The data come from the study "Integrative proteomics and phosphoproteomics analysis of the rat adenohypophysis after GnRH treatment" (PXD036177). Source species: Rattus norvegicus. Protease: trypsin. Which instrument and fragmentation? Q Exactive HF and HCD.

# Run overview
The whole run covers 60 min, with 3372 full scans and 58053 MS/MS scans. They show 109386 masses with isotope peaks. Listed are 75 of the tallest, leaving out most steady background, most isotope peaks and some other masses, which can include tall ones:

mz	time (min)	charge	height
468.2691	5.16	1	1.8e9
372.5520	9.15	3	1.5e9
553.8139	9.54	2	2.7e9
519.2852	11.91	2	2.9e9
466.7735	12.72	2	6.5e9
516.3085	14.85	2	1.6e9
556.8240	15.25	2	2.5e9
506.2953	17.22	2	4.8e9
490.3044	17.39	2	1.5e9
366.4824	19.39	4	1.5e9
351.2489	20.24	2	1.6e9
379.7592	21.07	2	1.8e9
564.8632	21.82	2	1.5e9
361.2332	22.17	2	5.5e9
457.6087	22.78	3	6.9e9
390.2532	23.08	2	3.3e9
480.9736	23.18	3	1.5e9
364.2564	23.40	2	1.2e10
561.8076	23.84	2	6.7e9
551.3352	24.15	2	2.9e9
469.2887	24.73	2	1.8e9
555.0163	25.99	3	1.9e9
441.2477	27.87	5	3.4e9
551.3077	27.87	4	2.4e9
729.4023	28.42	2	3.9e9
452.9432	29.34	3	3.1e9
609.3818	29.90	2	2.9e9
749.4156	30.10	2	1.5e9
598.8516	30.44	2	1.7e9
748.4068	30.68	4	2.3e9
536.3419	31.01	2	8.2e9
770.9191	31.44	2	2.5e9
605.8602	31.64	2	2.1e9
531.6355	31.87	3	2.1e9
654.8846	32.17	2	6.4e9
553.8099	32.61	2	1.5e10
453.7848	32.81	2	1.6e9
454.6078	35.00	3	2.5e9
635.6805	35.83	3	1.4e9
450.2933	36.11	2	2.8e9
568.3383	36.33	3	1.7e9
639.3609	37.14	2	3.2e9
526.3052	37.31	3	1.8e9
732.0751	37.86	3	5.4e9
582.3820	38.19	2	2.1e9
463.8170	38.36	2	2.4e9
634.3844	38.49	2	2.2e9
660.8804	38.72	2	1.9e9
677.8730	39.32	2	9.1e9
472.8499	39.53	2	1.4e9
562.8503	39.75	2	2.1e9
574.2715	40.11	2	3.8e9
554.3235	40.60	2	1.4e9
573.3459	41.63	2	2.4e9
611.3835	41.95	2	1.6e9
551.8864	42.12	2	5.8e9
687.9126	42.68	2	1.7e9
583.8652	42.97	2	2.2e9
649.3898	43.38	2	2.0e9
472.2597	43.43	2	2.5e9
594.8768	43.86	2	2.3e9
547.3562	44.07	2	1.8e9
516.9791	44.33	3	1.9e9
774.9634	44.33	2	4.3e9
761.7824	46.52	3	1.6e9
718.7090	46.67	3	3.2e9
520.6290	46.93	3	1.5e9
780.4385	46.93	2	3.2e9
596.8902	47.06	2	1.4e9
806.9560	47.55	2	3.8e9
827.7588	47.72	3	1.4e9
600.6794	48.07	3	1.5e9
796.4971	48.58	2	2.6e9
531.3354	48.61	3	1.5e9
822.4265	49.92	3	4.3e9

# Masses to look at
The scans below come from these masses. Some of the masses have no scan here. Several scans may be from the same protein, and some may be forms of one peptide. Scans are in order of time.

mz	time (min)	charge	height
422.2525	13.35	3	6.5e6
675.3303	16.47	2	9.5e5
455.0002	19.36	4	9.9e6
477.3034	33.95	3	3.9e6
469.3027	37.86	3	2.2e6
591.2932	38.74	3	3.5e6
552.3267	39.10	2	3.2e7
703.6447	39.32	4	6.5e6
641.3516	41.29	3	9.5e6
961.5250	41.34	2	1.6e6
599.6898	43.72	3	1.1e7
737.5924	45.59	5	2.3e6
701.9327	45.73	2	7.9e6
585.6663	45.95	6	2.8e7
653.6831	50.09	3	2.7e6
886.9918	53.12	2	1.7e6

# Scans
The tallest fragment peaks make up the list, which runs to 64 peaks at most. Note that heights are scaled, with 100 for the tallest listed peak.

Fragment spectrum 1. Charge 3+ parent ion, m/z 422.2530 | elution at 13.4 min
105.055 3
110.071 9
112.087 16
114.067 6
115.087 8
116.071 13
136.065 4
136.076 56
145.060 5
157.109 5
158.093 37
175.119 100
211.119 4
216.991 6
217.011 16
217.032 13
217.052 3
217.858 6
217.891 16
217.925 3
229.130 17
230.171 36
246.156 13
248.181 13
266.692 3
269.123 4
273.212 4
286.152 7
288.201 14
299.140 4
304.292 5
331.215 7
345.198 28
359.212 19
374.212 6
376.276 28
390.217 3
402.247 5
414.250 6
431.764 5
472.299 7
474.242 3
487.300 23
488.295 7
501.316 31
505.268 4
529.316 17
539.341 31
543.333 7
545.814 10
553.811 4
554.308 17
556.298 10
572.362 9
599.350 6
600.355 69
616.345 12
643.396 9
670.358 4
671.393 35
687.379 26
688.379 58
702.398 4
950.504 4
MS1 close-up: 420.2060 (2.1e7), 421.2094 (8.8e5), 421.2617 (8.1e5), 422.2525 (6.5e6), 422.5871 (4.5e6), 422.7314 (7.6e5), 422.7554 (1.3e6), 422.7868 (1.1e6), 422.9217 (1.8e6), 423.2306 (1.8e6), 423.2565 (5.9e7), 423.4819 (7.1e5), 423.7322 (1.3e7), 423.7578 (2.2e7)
Peak annotations: -
Best candidate: none found

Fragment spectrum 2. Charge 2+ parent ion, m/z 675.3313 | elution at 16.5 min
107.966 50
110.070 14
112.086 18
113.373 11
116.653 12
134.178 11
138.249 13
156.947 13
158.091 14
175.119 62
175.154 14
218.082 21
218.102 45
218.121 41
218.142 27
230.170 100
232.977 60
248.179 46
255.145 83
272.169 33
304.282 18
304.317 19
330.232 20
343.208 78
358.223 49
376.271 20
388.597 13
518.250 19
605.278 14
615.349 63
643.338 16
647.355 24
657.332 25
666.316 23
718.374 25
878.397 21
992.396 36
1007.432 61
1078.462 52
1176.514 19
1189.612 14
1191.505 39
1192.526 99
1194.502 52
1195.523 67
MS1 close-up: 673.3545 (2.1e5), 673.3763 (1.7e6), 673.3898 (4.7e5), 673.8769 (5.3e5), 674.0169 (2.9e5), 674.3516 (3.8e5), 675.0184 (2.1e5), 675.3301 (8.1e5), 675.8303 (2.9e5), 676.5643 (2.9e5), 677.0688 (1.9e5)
Peak annotations:
175.12	y1 +R
272.17	y2 +P
343.21	y3 +A
358.22	b1 +[TMT6plex]-Q
518.25	b2 +C[Carbamidomethyl]
605.28	b3 +S
718.37	b4 +I
878.40	b5 +C[Carbamidomethyl]
1007.43	b6 +E
1078.46	b7 +A
158.09	y1-NH3
255.15	y2-NH3
330.23	a1
666.32	parent-H2O^2+
112.09	immonium R-NH3
Best candidate: [TMT6plex]-QC[Carbamidomethyl]SIC[Carbamidomethyl]EAPR
Confidence: confident, 99%
Protein: Calpain-15 (Capn15, A0A0G2KAS0)

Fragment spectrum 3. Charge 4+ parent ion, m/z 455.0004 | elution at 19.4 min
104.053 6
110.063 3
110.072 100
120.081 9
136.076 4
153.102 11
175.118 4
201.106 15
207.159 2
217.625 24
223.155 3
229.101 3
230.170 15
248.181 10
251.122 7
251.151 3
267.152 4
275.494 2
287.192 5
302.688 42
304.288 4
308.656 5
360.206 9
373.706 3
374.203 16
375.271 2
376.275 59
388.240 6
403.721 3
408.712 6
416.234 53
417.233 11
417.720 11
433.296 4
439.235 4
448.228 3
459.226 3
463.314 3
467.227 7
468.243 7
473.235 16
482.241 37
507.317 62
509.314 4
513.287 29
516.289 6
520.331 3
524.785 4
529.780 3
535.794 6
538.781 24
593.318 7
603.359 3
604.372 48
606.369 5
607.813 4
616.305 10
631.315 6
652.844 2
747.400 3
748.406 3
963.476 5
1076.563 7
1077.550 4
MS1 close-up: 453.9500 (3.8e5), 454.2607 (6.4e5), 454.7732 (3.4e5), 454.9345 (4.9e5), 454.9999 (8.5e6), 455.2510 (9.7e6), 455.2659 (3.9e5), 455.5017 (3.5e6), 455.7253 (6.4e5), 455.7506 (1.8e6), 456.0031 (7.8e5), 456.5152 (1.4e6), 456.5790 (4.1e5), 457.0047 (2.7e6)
Peak annotations:
376.28	y1 +K[TMT6plex]
507.32	y2 +M
604.37	y3 +P
302.69	y3^2+
535.79	y7^2+
287.19	b1 +[TMT6plex]-G
416.23	b2 +E
513.29	b3 +P
747.40	b5 +PH
374.20	b5^2+
417.72	b6^2+ +S
963.48	b7 +E
482.24	b7^2+
1076.56	b8 +L
538.78	b8^2+
408.71	b6-H2O^2+
473.24	b7-H2O^2+
529.78	b8-H2O^2+
388.24	a2
201.11	internal PM-CO
223.16	internal LH-CO
229.10	internal PM
251.15	internal LH
467.23	internal HSEL
104.05	immonium M
110.07	immonium H
230.17	tag ion
Best candidate: [TMT6plex]-GEPPHSELHPMK[TMT6plex]
Confidence: confident, 99%
Protein: Serine/threonine-protein kinase 24 (Stk24, B0LT89)

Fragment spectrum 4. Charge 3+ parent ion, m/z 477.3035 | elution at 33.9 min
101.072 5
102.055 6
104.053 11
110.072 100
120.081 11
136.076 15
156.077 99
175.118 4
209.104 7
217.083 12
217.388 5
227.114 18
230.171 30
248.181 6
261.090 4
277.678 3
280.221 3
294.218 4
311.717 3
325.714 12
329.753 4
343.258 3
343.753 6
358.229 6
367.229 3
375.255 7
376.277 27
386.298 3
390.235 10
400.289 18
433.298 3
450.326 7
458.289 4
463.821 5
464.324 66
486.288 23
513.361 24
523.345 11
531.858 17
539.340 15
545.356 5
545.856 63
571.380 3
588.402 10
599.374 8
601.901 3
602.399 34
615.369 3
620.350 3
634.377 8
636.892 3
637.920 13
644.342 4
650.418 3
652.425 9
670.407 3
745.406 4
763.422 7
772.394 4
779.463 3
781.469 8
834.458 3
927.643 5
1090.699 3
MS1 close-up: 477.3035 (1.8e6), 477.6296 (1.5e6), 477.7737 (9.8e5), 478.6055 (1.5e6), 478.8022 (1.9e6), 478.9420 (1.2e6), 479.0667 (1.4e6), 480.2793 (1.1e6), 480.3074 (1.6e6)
Peak annotations:
156.08	y1 +H
227.11	y2 +A
294.22	b1^2+ +[TMT6plex]-K[TMT6plex]
343.75	b2^2+ +V
927.64	b4 +IQ
464.32	b4^2+
1090.70	b5 +Y
545.86	b5^2+
602.40	b6^2+ +L
637.92	b7^2+ +A
209.10	y2-H2O
101.07	immonium Q
110.07	immonium H
136.08	immonium Y
230.17	tag ion
Best candidate: [TMT6plex]-K[TMT6plex]VIQYLAH
Confidence: confident, 99%
Protein: Myosin-10 (Myh10, Q9JLT0) (or a close relative)

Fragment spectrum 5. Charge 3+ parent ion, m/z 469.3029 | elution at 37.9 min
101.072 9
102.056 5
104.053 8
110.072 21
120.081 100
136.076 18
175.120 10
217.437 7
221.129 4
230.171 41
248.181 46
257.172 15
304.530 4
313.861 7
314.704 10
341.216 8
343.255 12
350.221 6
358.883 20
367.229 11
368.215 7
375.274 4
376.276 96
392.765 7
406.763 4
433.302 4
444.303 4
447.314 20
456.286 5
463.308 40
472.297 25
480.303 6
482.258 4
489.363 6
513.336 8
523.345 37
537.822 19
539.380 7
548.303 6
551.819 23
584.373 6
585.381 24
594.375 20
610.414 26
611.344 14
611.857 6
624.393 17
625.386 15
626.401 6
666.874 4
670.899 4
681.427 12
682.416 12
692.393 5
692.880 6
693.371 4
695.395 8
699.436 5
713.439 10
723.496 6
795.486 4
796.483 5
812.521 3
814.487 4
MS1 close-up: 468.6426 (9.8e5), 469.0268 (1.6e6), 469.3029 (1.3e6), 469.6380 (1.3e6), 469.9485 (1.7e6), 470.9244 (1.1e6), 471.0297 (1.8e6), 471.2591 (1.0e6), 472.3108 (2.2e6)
Peak annotations:
376.28	y1 +K[TMT6plex]
447.31	y2 +A
314.70	b3^2+ +[TMT6plex]-RIE
699.44	b4 +A
350.22	b4^2+
812.52	b5 +I
406.76	b5^2+
480.30	b6^2+ +F
681.43	b4-H2O
682.42	b4-NH3
341.22	b4-H2O^2+
795.49	b5-NH3
102.06	immonium E
120.08	immonium F
230.17	tag ion
Best candidate: [TMT6plex]-RIEAIFAK[TMT6plex]
Confidence: confident, 99%
Protein: Calmodulin regulated spectrin-associated protein family, member 3 (Camsap3, A0A8I6AHT4)

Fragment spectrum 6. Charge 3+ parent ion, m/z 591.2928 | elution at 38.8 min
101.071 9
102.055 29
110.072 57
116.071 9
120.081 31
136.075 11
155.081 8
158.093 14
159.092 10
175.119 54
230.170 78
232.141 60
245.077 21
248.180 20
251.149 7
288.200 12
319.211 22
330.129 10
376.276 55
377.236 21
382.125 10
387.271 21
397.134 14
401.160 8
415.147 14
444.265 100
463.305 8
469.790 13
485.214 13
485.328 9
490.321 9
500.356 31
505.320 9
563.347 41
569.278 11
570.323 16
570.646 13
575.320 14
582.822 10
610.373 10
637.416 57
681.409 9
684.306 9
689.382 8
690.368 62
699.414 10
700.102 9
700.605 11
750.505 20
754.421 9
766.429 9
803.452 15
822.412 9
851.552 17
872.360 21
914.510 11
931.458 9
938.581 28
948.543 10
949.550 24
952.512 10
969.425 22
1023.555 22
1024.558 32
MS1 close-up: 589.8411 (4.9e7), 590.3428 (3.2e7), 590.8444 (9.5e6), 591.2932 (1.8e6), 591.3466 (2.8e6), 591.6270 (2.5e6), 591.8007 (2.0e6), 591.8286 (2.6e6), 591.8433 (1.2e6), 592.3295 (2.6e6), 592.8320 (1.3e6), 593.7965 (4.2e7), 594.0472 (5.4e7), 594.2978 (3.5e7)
Peak annotations:
175.12	y1 +R
569.28	y4 +EHQ
684.31	y5 +D
872.36	y7 +GM
969.43	y8 +P
485.21	y8^2+
377.24	b1 +[TMT6plex]-F
690.37	b4 +PTD
803.45	b5 +L
158.09	y1-NH3
101.07	immonium Q
102.06	immonium E
110.07	immonium H
120.08	immonium F
230.17	tag ion
Best candidate: [TMT6plex]-FPTDLPGMDEHQR
Confidence: confident, 99%
Protein: Potassium voltage-gated channel subfamily B member 2 (Kcnb2, Q63099)

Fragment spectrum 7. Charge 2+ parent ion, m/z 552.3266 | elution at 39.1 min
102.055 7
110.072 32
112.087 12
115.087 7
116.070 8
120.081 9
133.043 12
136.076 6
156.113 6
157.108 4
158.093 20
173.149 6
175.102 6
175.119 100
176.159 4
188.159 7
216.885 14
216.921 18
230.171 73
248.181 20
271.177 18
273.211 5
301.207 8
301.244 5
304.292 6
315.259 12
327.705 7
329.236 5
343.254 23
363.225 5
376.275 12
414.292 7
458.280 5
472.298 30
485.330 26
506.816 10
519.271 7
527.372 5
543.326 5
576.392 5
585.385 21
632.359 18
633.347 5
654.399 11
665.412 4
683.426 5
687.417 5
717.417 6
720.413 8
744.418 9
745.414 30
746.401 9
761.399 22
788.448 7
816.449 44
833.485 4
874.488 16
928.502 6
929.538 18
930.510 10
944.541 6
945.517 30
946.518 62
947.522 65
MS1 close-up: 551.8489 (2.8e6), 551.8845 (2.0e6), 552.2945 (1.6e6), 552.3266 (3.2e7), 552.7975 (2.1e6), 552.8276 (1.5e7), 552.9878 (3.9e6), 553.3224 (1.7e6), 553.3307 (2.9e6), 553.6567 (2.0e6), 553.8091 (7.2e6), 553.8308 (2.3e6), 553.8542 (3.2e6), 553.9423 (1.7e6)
Peak annotations:
175.12	y1 +R
519.27	y4 +C[Carbamidomethyl]AL
632.36	y5 +I
761.40	y6 +E
343.25	b1 +[TMT6plex]-L
472.30	b2 +E
585.39	b3 +I
745.41	b4 +C[Carbamidomethyl]
816.45	b5 +A
929.54	b6 +L
157.11	y1-H2O
158.09	y1-NH3
271.18	y2-NH3
315.26	a1
717.42	a4
543.33	parent-H2O^2+
102.06	immonium E
112.09	immonium R-NH3
133.04	immonium C(cam)
230.17	tag ion
Best candidate: [TMT6plex]-LEIC[Carbamidomethyl]ALR
Confidence: fairly confident, 90%
Not ruled out: [TMT6plex]-LELC[Carbamidomethyl]ALR (doubtful, 10%)
The sequence fits with Ile and with Leu.
Protein: Exocyst complex component 2 (Exoc2, O54921)

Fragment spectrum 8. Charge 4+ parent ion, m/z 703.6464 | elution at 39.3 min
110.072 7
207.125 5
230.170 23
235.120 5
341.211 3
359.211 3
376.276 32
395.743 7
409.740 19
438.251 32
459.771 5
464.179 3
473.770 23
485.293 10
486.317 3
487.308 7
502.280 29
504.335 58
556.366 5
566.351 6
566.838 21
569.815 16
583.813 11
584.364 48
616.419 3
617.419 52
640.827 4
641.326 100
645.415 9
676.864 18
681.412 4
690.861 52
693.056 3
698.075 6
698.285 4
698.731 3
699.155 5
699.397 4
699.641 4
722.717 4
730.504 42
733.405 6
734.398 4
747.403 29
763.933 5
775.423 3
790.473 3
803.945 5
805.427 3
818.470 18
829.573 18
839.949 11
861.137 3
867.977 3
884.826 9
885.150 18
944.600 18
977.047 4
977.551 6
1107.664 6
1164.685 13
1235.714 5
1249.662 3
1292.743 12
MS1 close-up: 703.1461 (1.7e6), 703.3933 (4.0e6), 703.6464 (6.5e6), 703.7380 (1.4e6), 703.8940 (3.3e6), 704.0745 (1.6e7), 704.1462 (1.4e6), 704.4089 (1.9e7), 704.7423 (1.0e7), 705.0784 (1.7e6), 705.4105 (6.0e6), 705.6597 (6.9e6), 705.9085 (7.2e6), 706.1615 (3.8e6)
Peak annotations:
376.28	y1 +K[TMT6plex]
645.42	y4 +PTA
566.84	y8^2+
693.06	y14^3+
359.21	b1 +[TMT6plex]-E
734.40	b4 +FVE
805.43	b5 +A
775.42	b9^2+
839.95	b10^2+ +E
722.72	b14^3+
230.17	tag ion
Best candidate: [TMT6plex]-EFVEAC[Carbamidomethyl]LNK[TMT6plex]EPSFRPTAK[TMT6plex] via the M+1 peak
Confidence: tentative, 55%
Protein: Serine/threonine-protein kinase 24 (Stk24, B0LT89), if the peptide is right

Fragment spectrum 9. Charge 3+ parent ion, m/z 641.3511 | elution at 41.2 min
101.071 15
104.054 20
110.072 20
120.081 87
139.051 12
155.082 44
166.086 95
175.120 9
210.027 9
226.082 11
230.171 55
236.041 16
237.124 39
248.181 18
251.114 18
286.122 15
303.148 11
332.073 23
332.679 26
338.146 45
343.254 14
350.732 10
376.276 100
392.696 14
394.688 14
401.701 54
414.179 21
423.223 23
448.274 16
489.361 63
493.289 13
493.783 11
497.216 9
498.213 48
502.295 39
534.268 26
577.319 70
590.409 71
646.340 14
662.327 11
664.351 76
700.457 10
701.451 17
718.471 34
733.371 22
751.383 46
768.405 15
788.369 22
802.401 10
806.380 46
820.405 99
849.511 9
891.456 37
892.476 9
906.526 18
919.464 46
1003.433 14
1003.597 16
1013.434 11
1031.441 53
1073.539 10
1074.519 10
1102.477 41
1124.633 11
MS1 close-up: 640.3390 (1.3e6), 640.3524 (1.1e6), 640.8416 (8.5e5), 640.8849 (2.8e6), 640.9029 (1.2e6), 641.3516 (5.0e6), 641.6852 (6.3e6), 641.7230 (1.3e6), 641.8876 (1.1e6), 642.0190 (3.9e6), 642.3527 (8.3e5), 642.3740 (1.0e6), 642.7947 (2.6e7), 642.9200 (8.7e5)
Peak annotations:
376.28	y1 +K[TMT6plex]
489.36	y2 +L
590.41	y3 +T
718.47	y4 +Q
849.51	y5 +M
906.53	y6 +G
502.30	y7^2+ +P
251.11	b2 +[Acetyl]-AH
338.15	b3 +S
534.27	b5 +PV
662.33	b6 +Q
806.38	b8 +SG
919.46	b9 +L
1073.54	b11 +PG
700.46	y4-H2O
350.73	y4-H2O^2+
493.29	y7-H2O^2+
493.78	y7-NH3^2+
788.37	b8-H2O
394.69	b8-H2O^2+
286.12	internal PGM
414.18	internal PGMQ
101.07	immonium Q
104.05	immonium M
110.07	immonium H
230.17	tag ion
Best candidate: [Acetyl]-AHSPVQSGLPGMQTLK[TMT6plex]
Confidence: confident, 99%
Protein: Serine/threonine-protein kinase 24 (Stk24, B0LT89)

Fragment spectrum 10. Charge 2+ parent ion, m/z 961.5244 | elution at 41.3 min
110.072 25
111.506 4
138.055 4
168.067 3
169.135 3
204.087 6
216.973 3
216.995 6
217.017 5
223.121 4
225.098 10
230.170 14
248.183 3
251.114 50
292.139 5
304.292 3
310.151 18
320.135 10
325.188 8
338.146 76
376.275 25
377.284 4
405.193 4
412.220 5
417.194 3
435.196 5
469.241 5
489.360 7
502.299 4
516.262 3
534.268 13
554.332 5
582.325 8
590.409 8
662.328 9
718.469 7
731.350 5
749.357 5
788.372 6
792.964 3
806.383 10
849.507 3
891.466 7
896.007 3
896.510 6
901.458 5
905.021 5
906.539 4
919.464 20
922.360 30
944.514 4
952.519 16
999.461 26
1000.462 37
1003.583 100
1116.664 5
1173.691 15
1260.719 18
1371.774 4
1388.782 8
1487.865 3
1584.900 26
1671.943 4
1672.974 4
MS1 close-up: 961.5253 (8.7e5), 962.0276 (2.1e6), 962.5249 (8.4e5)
The same neutral mass as scan 9, in a different charge state and at about the same time. Recurring here: that scan's b8, b9, y1, y2, y3, y4, y5 and y6.
Peak annotations:
376.28	y1 +K[TMT6plex]
489.36	y2 +L
590.41	y3 +T
718.47	y4 +Q
849.51	y5 +M
906.54	y6 +G
1003.58	y7 +P
1116.66	y8 +L
1173.69	y9 +G
1260.72	y10 +S
1388.78	y11 +Q
1487.87	y12 +V
1584.90	y13 +P
792.96	y13^2+
1671.94	y14 +S
251.11	b2 +[Acetyl]-AH
338.15	b3 +S
435.20	b4 +P
534.27	b5 +V
662.33	b6 +Q
749.36	b7 +S
806.38	b8 +G
919.46	b9 +L
896.01	y15-H2O^2+
320.14	b3-H2O
417.19	b4-H2O
516.26	b5-H2O
731.35	b7-H2O
788.37	b8-H2O
901.46	b9-H2O
223.12	a2
310.15	a3
891.47	a9
952.52	parent-H2O^2+
225.10	internal HS
325.19	internal PVQ
412.22	internal SPVQ
469.24	internal PVQSG
582.33	internal PVQSGL
110.07	immonium H
230.17	tag ion
896.51	y15-H2O^2+ 13C
Best candidate: [Acetyl]-AHSPVQSGLPGMQTLK[TMT6plex]
Confidence: confident, 99%
Protein: Serine/threonine-protein kinase 24 (Stk24, B0LT89)

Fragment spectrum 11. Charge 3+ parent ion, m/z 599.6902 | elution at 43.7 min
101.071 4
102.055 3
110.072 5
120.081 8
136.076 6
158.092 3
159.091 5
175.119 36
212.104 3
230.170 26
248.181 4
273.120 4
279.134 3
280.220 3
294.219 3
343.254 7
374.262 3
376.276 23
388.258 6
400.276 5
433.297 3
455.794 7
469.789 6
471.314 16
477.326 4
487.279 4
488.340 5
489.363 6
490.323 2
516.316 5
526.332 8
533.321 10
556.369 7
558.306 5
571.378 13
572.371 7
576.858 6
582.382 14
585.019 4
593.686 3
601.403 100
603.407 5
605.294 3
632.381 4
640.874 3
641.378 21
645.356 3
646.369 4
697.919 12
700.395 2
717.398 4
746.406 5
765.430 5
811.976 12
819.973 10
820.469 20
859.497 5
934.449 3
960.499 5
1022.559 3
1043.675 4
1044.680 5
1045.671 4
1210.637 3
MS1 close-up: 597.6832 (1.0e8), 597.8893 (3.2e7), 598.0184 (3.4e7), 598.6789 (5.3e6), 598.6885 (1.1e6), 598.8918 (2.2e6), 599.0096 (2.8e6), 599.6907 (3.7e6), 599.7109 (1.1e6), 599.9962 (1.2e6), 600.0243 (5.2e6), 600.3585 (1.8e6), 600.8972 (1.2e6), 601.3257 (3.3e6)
Peak annotations:
175.12	y1 +R
516.32	y4 +LID
645.36	y5 +E
746.41	y6 +T
859.50	y7 +L
1022.56	y8 +Y
1210.64	y10 +TS
294.22	b1^2+ +[TMT6plex]-K[TMT6plex]
388.26	b3^2+ +TS
469.79	b4^2+ +Y
526.33	b5^2+ +L
576.86	b6^2+ +T
641.38	b7^2+ +E
697.92	b8^2+ +L
811.98	b10^2+ +ID
158.09	y1-NH3
273.12	y2-NH3
593.69	parent-H2O^3+
102.06	immonium E
136.08	immonium Y
230.17	tag ion
Best candidate: [TMT6plex]-K[TMT6plex]TSYLTELIDR
Confidence: confident, 99%
Protein: Serine/threonine-protein kinase 24 (Stk24, B0LT89)

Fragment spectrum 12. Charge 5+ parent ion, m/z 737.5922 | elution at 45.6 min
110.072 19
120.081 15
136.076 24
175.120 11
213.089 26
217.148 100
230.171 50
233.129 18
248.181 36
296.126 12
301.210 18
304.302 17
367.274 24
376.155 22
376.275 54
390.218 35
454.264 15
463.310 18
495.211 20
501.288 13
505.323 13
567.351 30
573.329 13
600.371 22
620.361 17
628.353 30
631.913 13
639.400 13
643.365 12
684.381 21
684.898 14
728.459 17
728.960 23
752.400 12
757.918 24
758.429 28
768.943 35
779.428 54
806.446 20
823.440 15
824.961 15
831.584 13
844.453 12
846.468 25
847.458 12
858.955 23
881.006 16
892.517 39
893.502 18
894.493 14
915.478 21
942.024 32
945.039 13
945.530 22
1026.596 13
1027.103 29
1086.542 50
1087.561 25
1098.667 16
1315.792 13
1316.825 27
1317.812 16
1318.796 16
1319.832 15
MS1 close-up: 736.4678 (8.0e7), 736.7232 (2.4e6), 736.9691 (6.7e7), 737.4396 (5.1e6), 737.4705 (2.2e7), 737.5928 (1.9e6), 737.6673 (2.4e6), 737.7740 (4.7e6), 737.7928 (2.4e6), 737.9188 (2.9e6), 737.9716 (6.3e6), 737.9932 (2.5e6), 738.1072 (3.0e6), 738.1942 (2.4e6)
Peak annotations:
376.28	y1 +K[TMT6plex]
463.31	y2 +S
600.37	y3 +H
824.96	y12^2+
893.50	y13^2+ +H
942.02	y14^2+ +P
628.35	y14^3+
844.45	y20^3+
454.26	b2 +[TMT6plex]-HS
567.35	b3 +L
779.43	b5 +PD
390.22	b5^2+
892.52	b6 +L
376.16	internal PYD
110.07	immonium H
136.08	immonium Y
230.17	tag ion
Best candidate: [TMT6plex]-HSLPDLPYDYGALEPHINAQIMQLHHSK[TMT6plex] via the M+1 peak
Confidence: fairly confident, 90%
Protein: Superoxide dismutase [Mn], mitochondrial (Sod2, P07895)

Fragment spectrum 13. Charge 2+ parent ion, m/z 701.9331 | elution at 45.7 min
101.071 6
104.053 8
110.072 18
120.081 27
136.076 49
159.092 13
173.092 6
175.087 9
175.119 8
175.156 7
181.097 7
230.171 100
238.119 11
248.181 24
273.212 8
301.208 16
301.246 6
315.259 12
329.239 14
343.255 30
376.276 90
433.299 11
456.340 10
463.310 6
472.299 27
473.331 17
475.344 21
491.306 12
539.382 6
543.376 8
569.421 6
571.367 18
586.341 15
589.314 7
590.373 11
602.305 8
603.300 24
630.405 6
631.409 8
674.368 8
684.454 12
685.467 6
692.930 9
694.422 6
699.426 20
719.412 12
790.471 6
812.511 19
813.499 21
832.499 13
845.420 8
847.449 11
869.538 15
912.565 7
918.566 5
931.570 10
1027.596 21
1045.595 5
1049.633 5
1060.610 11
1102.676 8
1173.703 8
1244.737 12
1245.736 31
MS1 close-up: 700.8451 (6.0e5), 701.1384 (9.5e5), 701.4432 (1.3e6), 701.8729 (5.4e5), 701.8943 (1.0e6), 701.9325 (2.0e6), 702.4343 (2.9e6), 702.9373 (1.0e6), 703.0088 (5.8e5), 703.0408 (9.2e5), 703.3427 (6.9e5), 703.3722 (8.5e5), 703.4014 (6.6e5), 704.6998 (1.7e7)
Peak annotations:
376.28	y1 +K[TMT6plex]
491.31	y2 +D
590.37	y3 +V
719.41	y4 +E
832.50	y5 +L
931.57	y6 +V
1060.61	y7 +E
343.26	b1 +[TMT6plex]-L
472.30	b2 +E
571.37	b3 +V
684.45	b4 +L
813.50	b5 +E
912.57	b6 +V
1027.60	b7 +D
315.26	a1
543.38	a3
692.93	parent-H2O^2+
230.17	tag ion
Best candidate: [TMT6plex]-LEVLEVDK[TMT6plex]
Confidence: confident, 99%
Protein: Retrotransposon-like 1 (Rtl1, M0R9G4)

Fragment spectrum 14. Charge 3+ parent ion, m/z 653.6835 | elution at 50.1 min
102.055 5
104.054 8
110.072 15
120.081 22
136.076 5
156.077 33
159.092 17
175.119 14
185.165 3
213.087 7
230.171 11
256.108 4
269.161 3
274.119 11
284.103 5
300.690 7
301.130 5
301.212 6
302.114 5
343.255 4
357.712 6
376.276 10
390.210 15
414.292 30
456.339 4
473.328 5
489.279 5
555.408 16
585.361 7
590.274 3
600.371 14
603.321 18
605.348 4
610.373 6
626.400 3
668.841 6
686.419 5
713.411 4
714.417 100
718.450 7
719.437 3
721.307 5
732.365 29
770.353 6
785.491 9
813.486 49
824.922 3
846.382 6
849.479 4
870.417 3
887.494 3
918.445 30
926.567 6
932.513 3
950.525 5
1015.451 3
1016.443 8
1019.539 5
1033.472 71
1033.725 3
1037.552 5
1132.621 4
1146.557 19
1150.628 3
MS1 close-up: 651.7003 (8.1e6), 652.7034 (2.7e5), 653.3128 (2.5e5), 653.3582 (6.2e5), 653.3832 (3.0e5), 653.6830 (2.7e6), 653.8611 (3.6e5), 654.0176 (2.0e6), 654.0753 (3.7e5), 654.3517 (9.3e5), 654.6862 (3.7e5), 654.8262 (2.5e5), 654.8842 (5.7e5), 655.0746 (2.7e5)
Peak annotations:
175.12	y1 +R
390.21	y3 +SQ
489.28	y4 +V
603.32	y5 +N
732.37	y6 +E
918.45	y7 +W
1033.47	y8 +N[Deamidated]
1146.56	y9 +I
301.21	b1 +[TMT6plex]-A
414.29	b2 +I
600.37	b3 +W
714.42	b4 +N
813.49	b5 +V
926.57	b6 +I
1016.44	y8-NH3
686.42	a4
785.49	a5
274.12	internal N[Deamidated]W-CO
301.13	internal WN
302.11	internal N[Deamidated]W
102.06	immonium E
159.09	immonium W
230.17	tag ion
Best candidate: [TMT6plex]-AIWNVIN[Deamidated]WENVSQR
Confidence: confident, 99%
Protein: Superoxide dismutase [Mn], mitochondrial (Sod2, P07895)

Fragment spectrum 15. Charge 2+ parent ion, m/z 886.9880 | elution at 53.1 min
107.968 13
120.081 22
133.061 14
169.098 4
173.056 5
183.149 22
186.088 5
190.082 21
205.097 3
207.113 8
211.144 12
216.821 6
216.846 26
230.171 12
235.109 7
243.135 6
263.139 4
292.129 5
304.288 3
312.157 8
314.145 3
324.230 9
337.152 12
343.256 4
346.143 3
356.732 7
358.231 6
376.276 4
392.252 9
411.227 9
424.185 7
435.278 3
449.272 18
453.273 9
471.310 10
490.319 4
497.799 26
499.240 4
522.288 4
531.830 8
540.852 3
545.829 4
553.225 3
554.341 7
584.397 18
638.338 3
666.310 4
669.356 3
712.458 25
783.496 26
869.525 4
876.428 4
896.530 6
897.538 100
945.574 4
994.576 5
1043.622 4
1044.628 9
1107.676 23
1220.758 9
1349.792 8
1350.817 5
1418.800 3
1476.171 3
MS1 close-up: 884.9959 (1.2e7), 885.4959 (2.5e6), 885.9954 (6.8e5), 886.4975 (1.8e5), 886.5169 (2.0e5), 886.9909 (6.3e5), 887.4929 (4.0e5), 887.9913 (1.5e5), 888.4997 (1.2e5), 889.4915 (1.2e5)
Peak annotations:
133.06	y1 +N
190.08	y2 +G
337.15	y3 +F
424.19	y4 +S
553.23	y5 +E
666.31	y6 +L
358.23	b1 +[TMT6plex]-Q
471.31	b2 +L
584.40	b3 +L
712.46	b4 +Q
783.50	b5 +A
897.54	b6 +N
1107.68	b8 +PI
1220.76	b9 +L
1349.79	b10 +E
173.06	y2-NH3
183.15	internal PI-CO
186.09	internal AN
205.10	internal FG
207.11	internal SF-CO
211.14	internal PI
235.11	internal SF
243.14	internal LE
292.13	internal SFG
314.15	internal QAN
324.23	internal PIL
453.27	internal PILE
120.08	immonium F
230.17	tag ion
Best candidate: [TMT6plex]-QLLQANPILESFGN
Confidence: fairly confident, 90%
Protein: Myosin-10 (Myh10, Q9JLT0)

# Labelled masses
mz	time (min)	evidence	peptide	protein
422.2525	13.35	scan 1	unassigned	-
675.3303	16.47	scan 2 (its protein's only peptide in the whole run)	[TMT6plex]-QC[Carbamidomethyl]SIC[Carbamidomethyl]EAPR	Capn15 (rests on one peptide)
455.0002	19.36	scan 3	[TMT6plex]-GEPPHSELHPMK[TMT6plex]	Stk24
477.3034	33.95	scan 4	[TMT6plex]-K[TMT6plex]VIQYLAH	Myh10 (or a close relative)
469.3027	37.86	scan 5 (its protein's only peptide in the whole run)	[TMT6plex]-RIEAIFAK[TMT6plex]	Camsap3 (rests on one peptide)
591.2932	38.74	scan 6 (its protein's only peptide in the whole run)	[TMT6plex]-FPTDLPGMDEHQR	Kcnb2 (rests on one peptide)
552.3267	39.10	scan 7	[TMT6plex]-LEIC[Carbamidomethyl]ALR	Exoc2
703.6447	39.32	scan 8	[TMT6plex]-EFVEAC[Carbamidomethyl]LNK[TMT6plex]EPSFRPTAK[TMT6plex] via the M+1 peak (uncertain)	Stk24, if the peptide is right
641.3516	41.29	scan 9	[Acetyl]-AHSPVQSGLPGMQTLK[TMT6plex]	Stk24
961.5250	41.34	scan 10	[Acetyl]-AHSPVQSGLPGMQTLK[TMT6plex]	Stk24
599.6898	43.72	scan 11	[TMT6plex]-K[TMT6plex]TSYLTELIDR	Stk24
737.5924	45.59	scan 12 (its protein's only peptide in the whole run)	[TMT6plex]-HSLPDLPYDYGALEPHINAQIMQLHHSK[TMT6plex] via the M+1 peak	Sod2 (rests on one peptide)
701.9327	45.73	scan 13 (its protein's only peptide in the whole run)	[TMT6plex]-LEVLEVDK[TMT6plex]	Rtl1 (rests on one peptide)
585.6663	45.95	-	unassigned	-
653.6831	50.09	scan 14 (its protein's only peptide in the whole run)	[TMT6plex]-AIWNVIN[Deamidated]WENVSQR	Sod2 (rests on one peptide)
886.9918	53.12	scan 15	[TMT6plex]-QLLQANPILESFGN	Myh10

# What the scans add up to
- Scans 3, 9, 10 and 11: 3 peptides of Serine/threonine-protein kinase 24 (Stk24, B0LT89). These scans cover residues 2-17, 215-226 and 280-290 of its 431 residues. Scan 8 may belong here too.
- Scans 4 and 15: 2 peptides of Myosin-10 (Myh10, Q9JLT0). These scans cover residues 190-197 and 217-230 of its 1976 residues. 1 of the peptides could also come from a close relative.
- Scans 12 and 14: 2 peptides of Superoxide dismutase [Mn], mitochondrial (Sod2, P07895). These scans cover residues 26-53 and 203-216 of its 222 residues.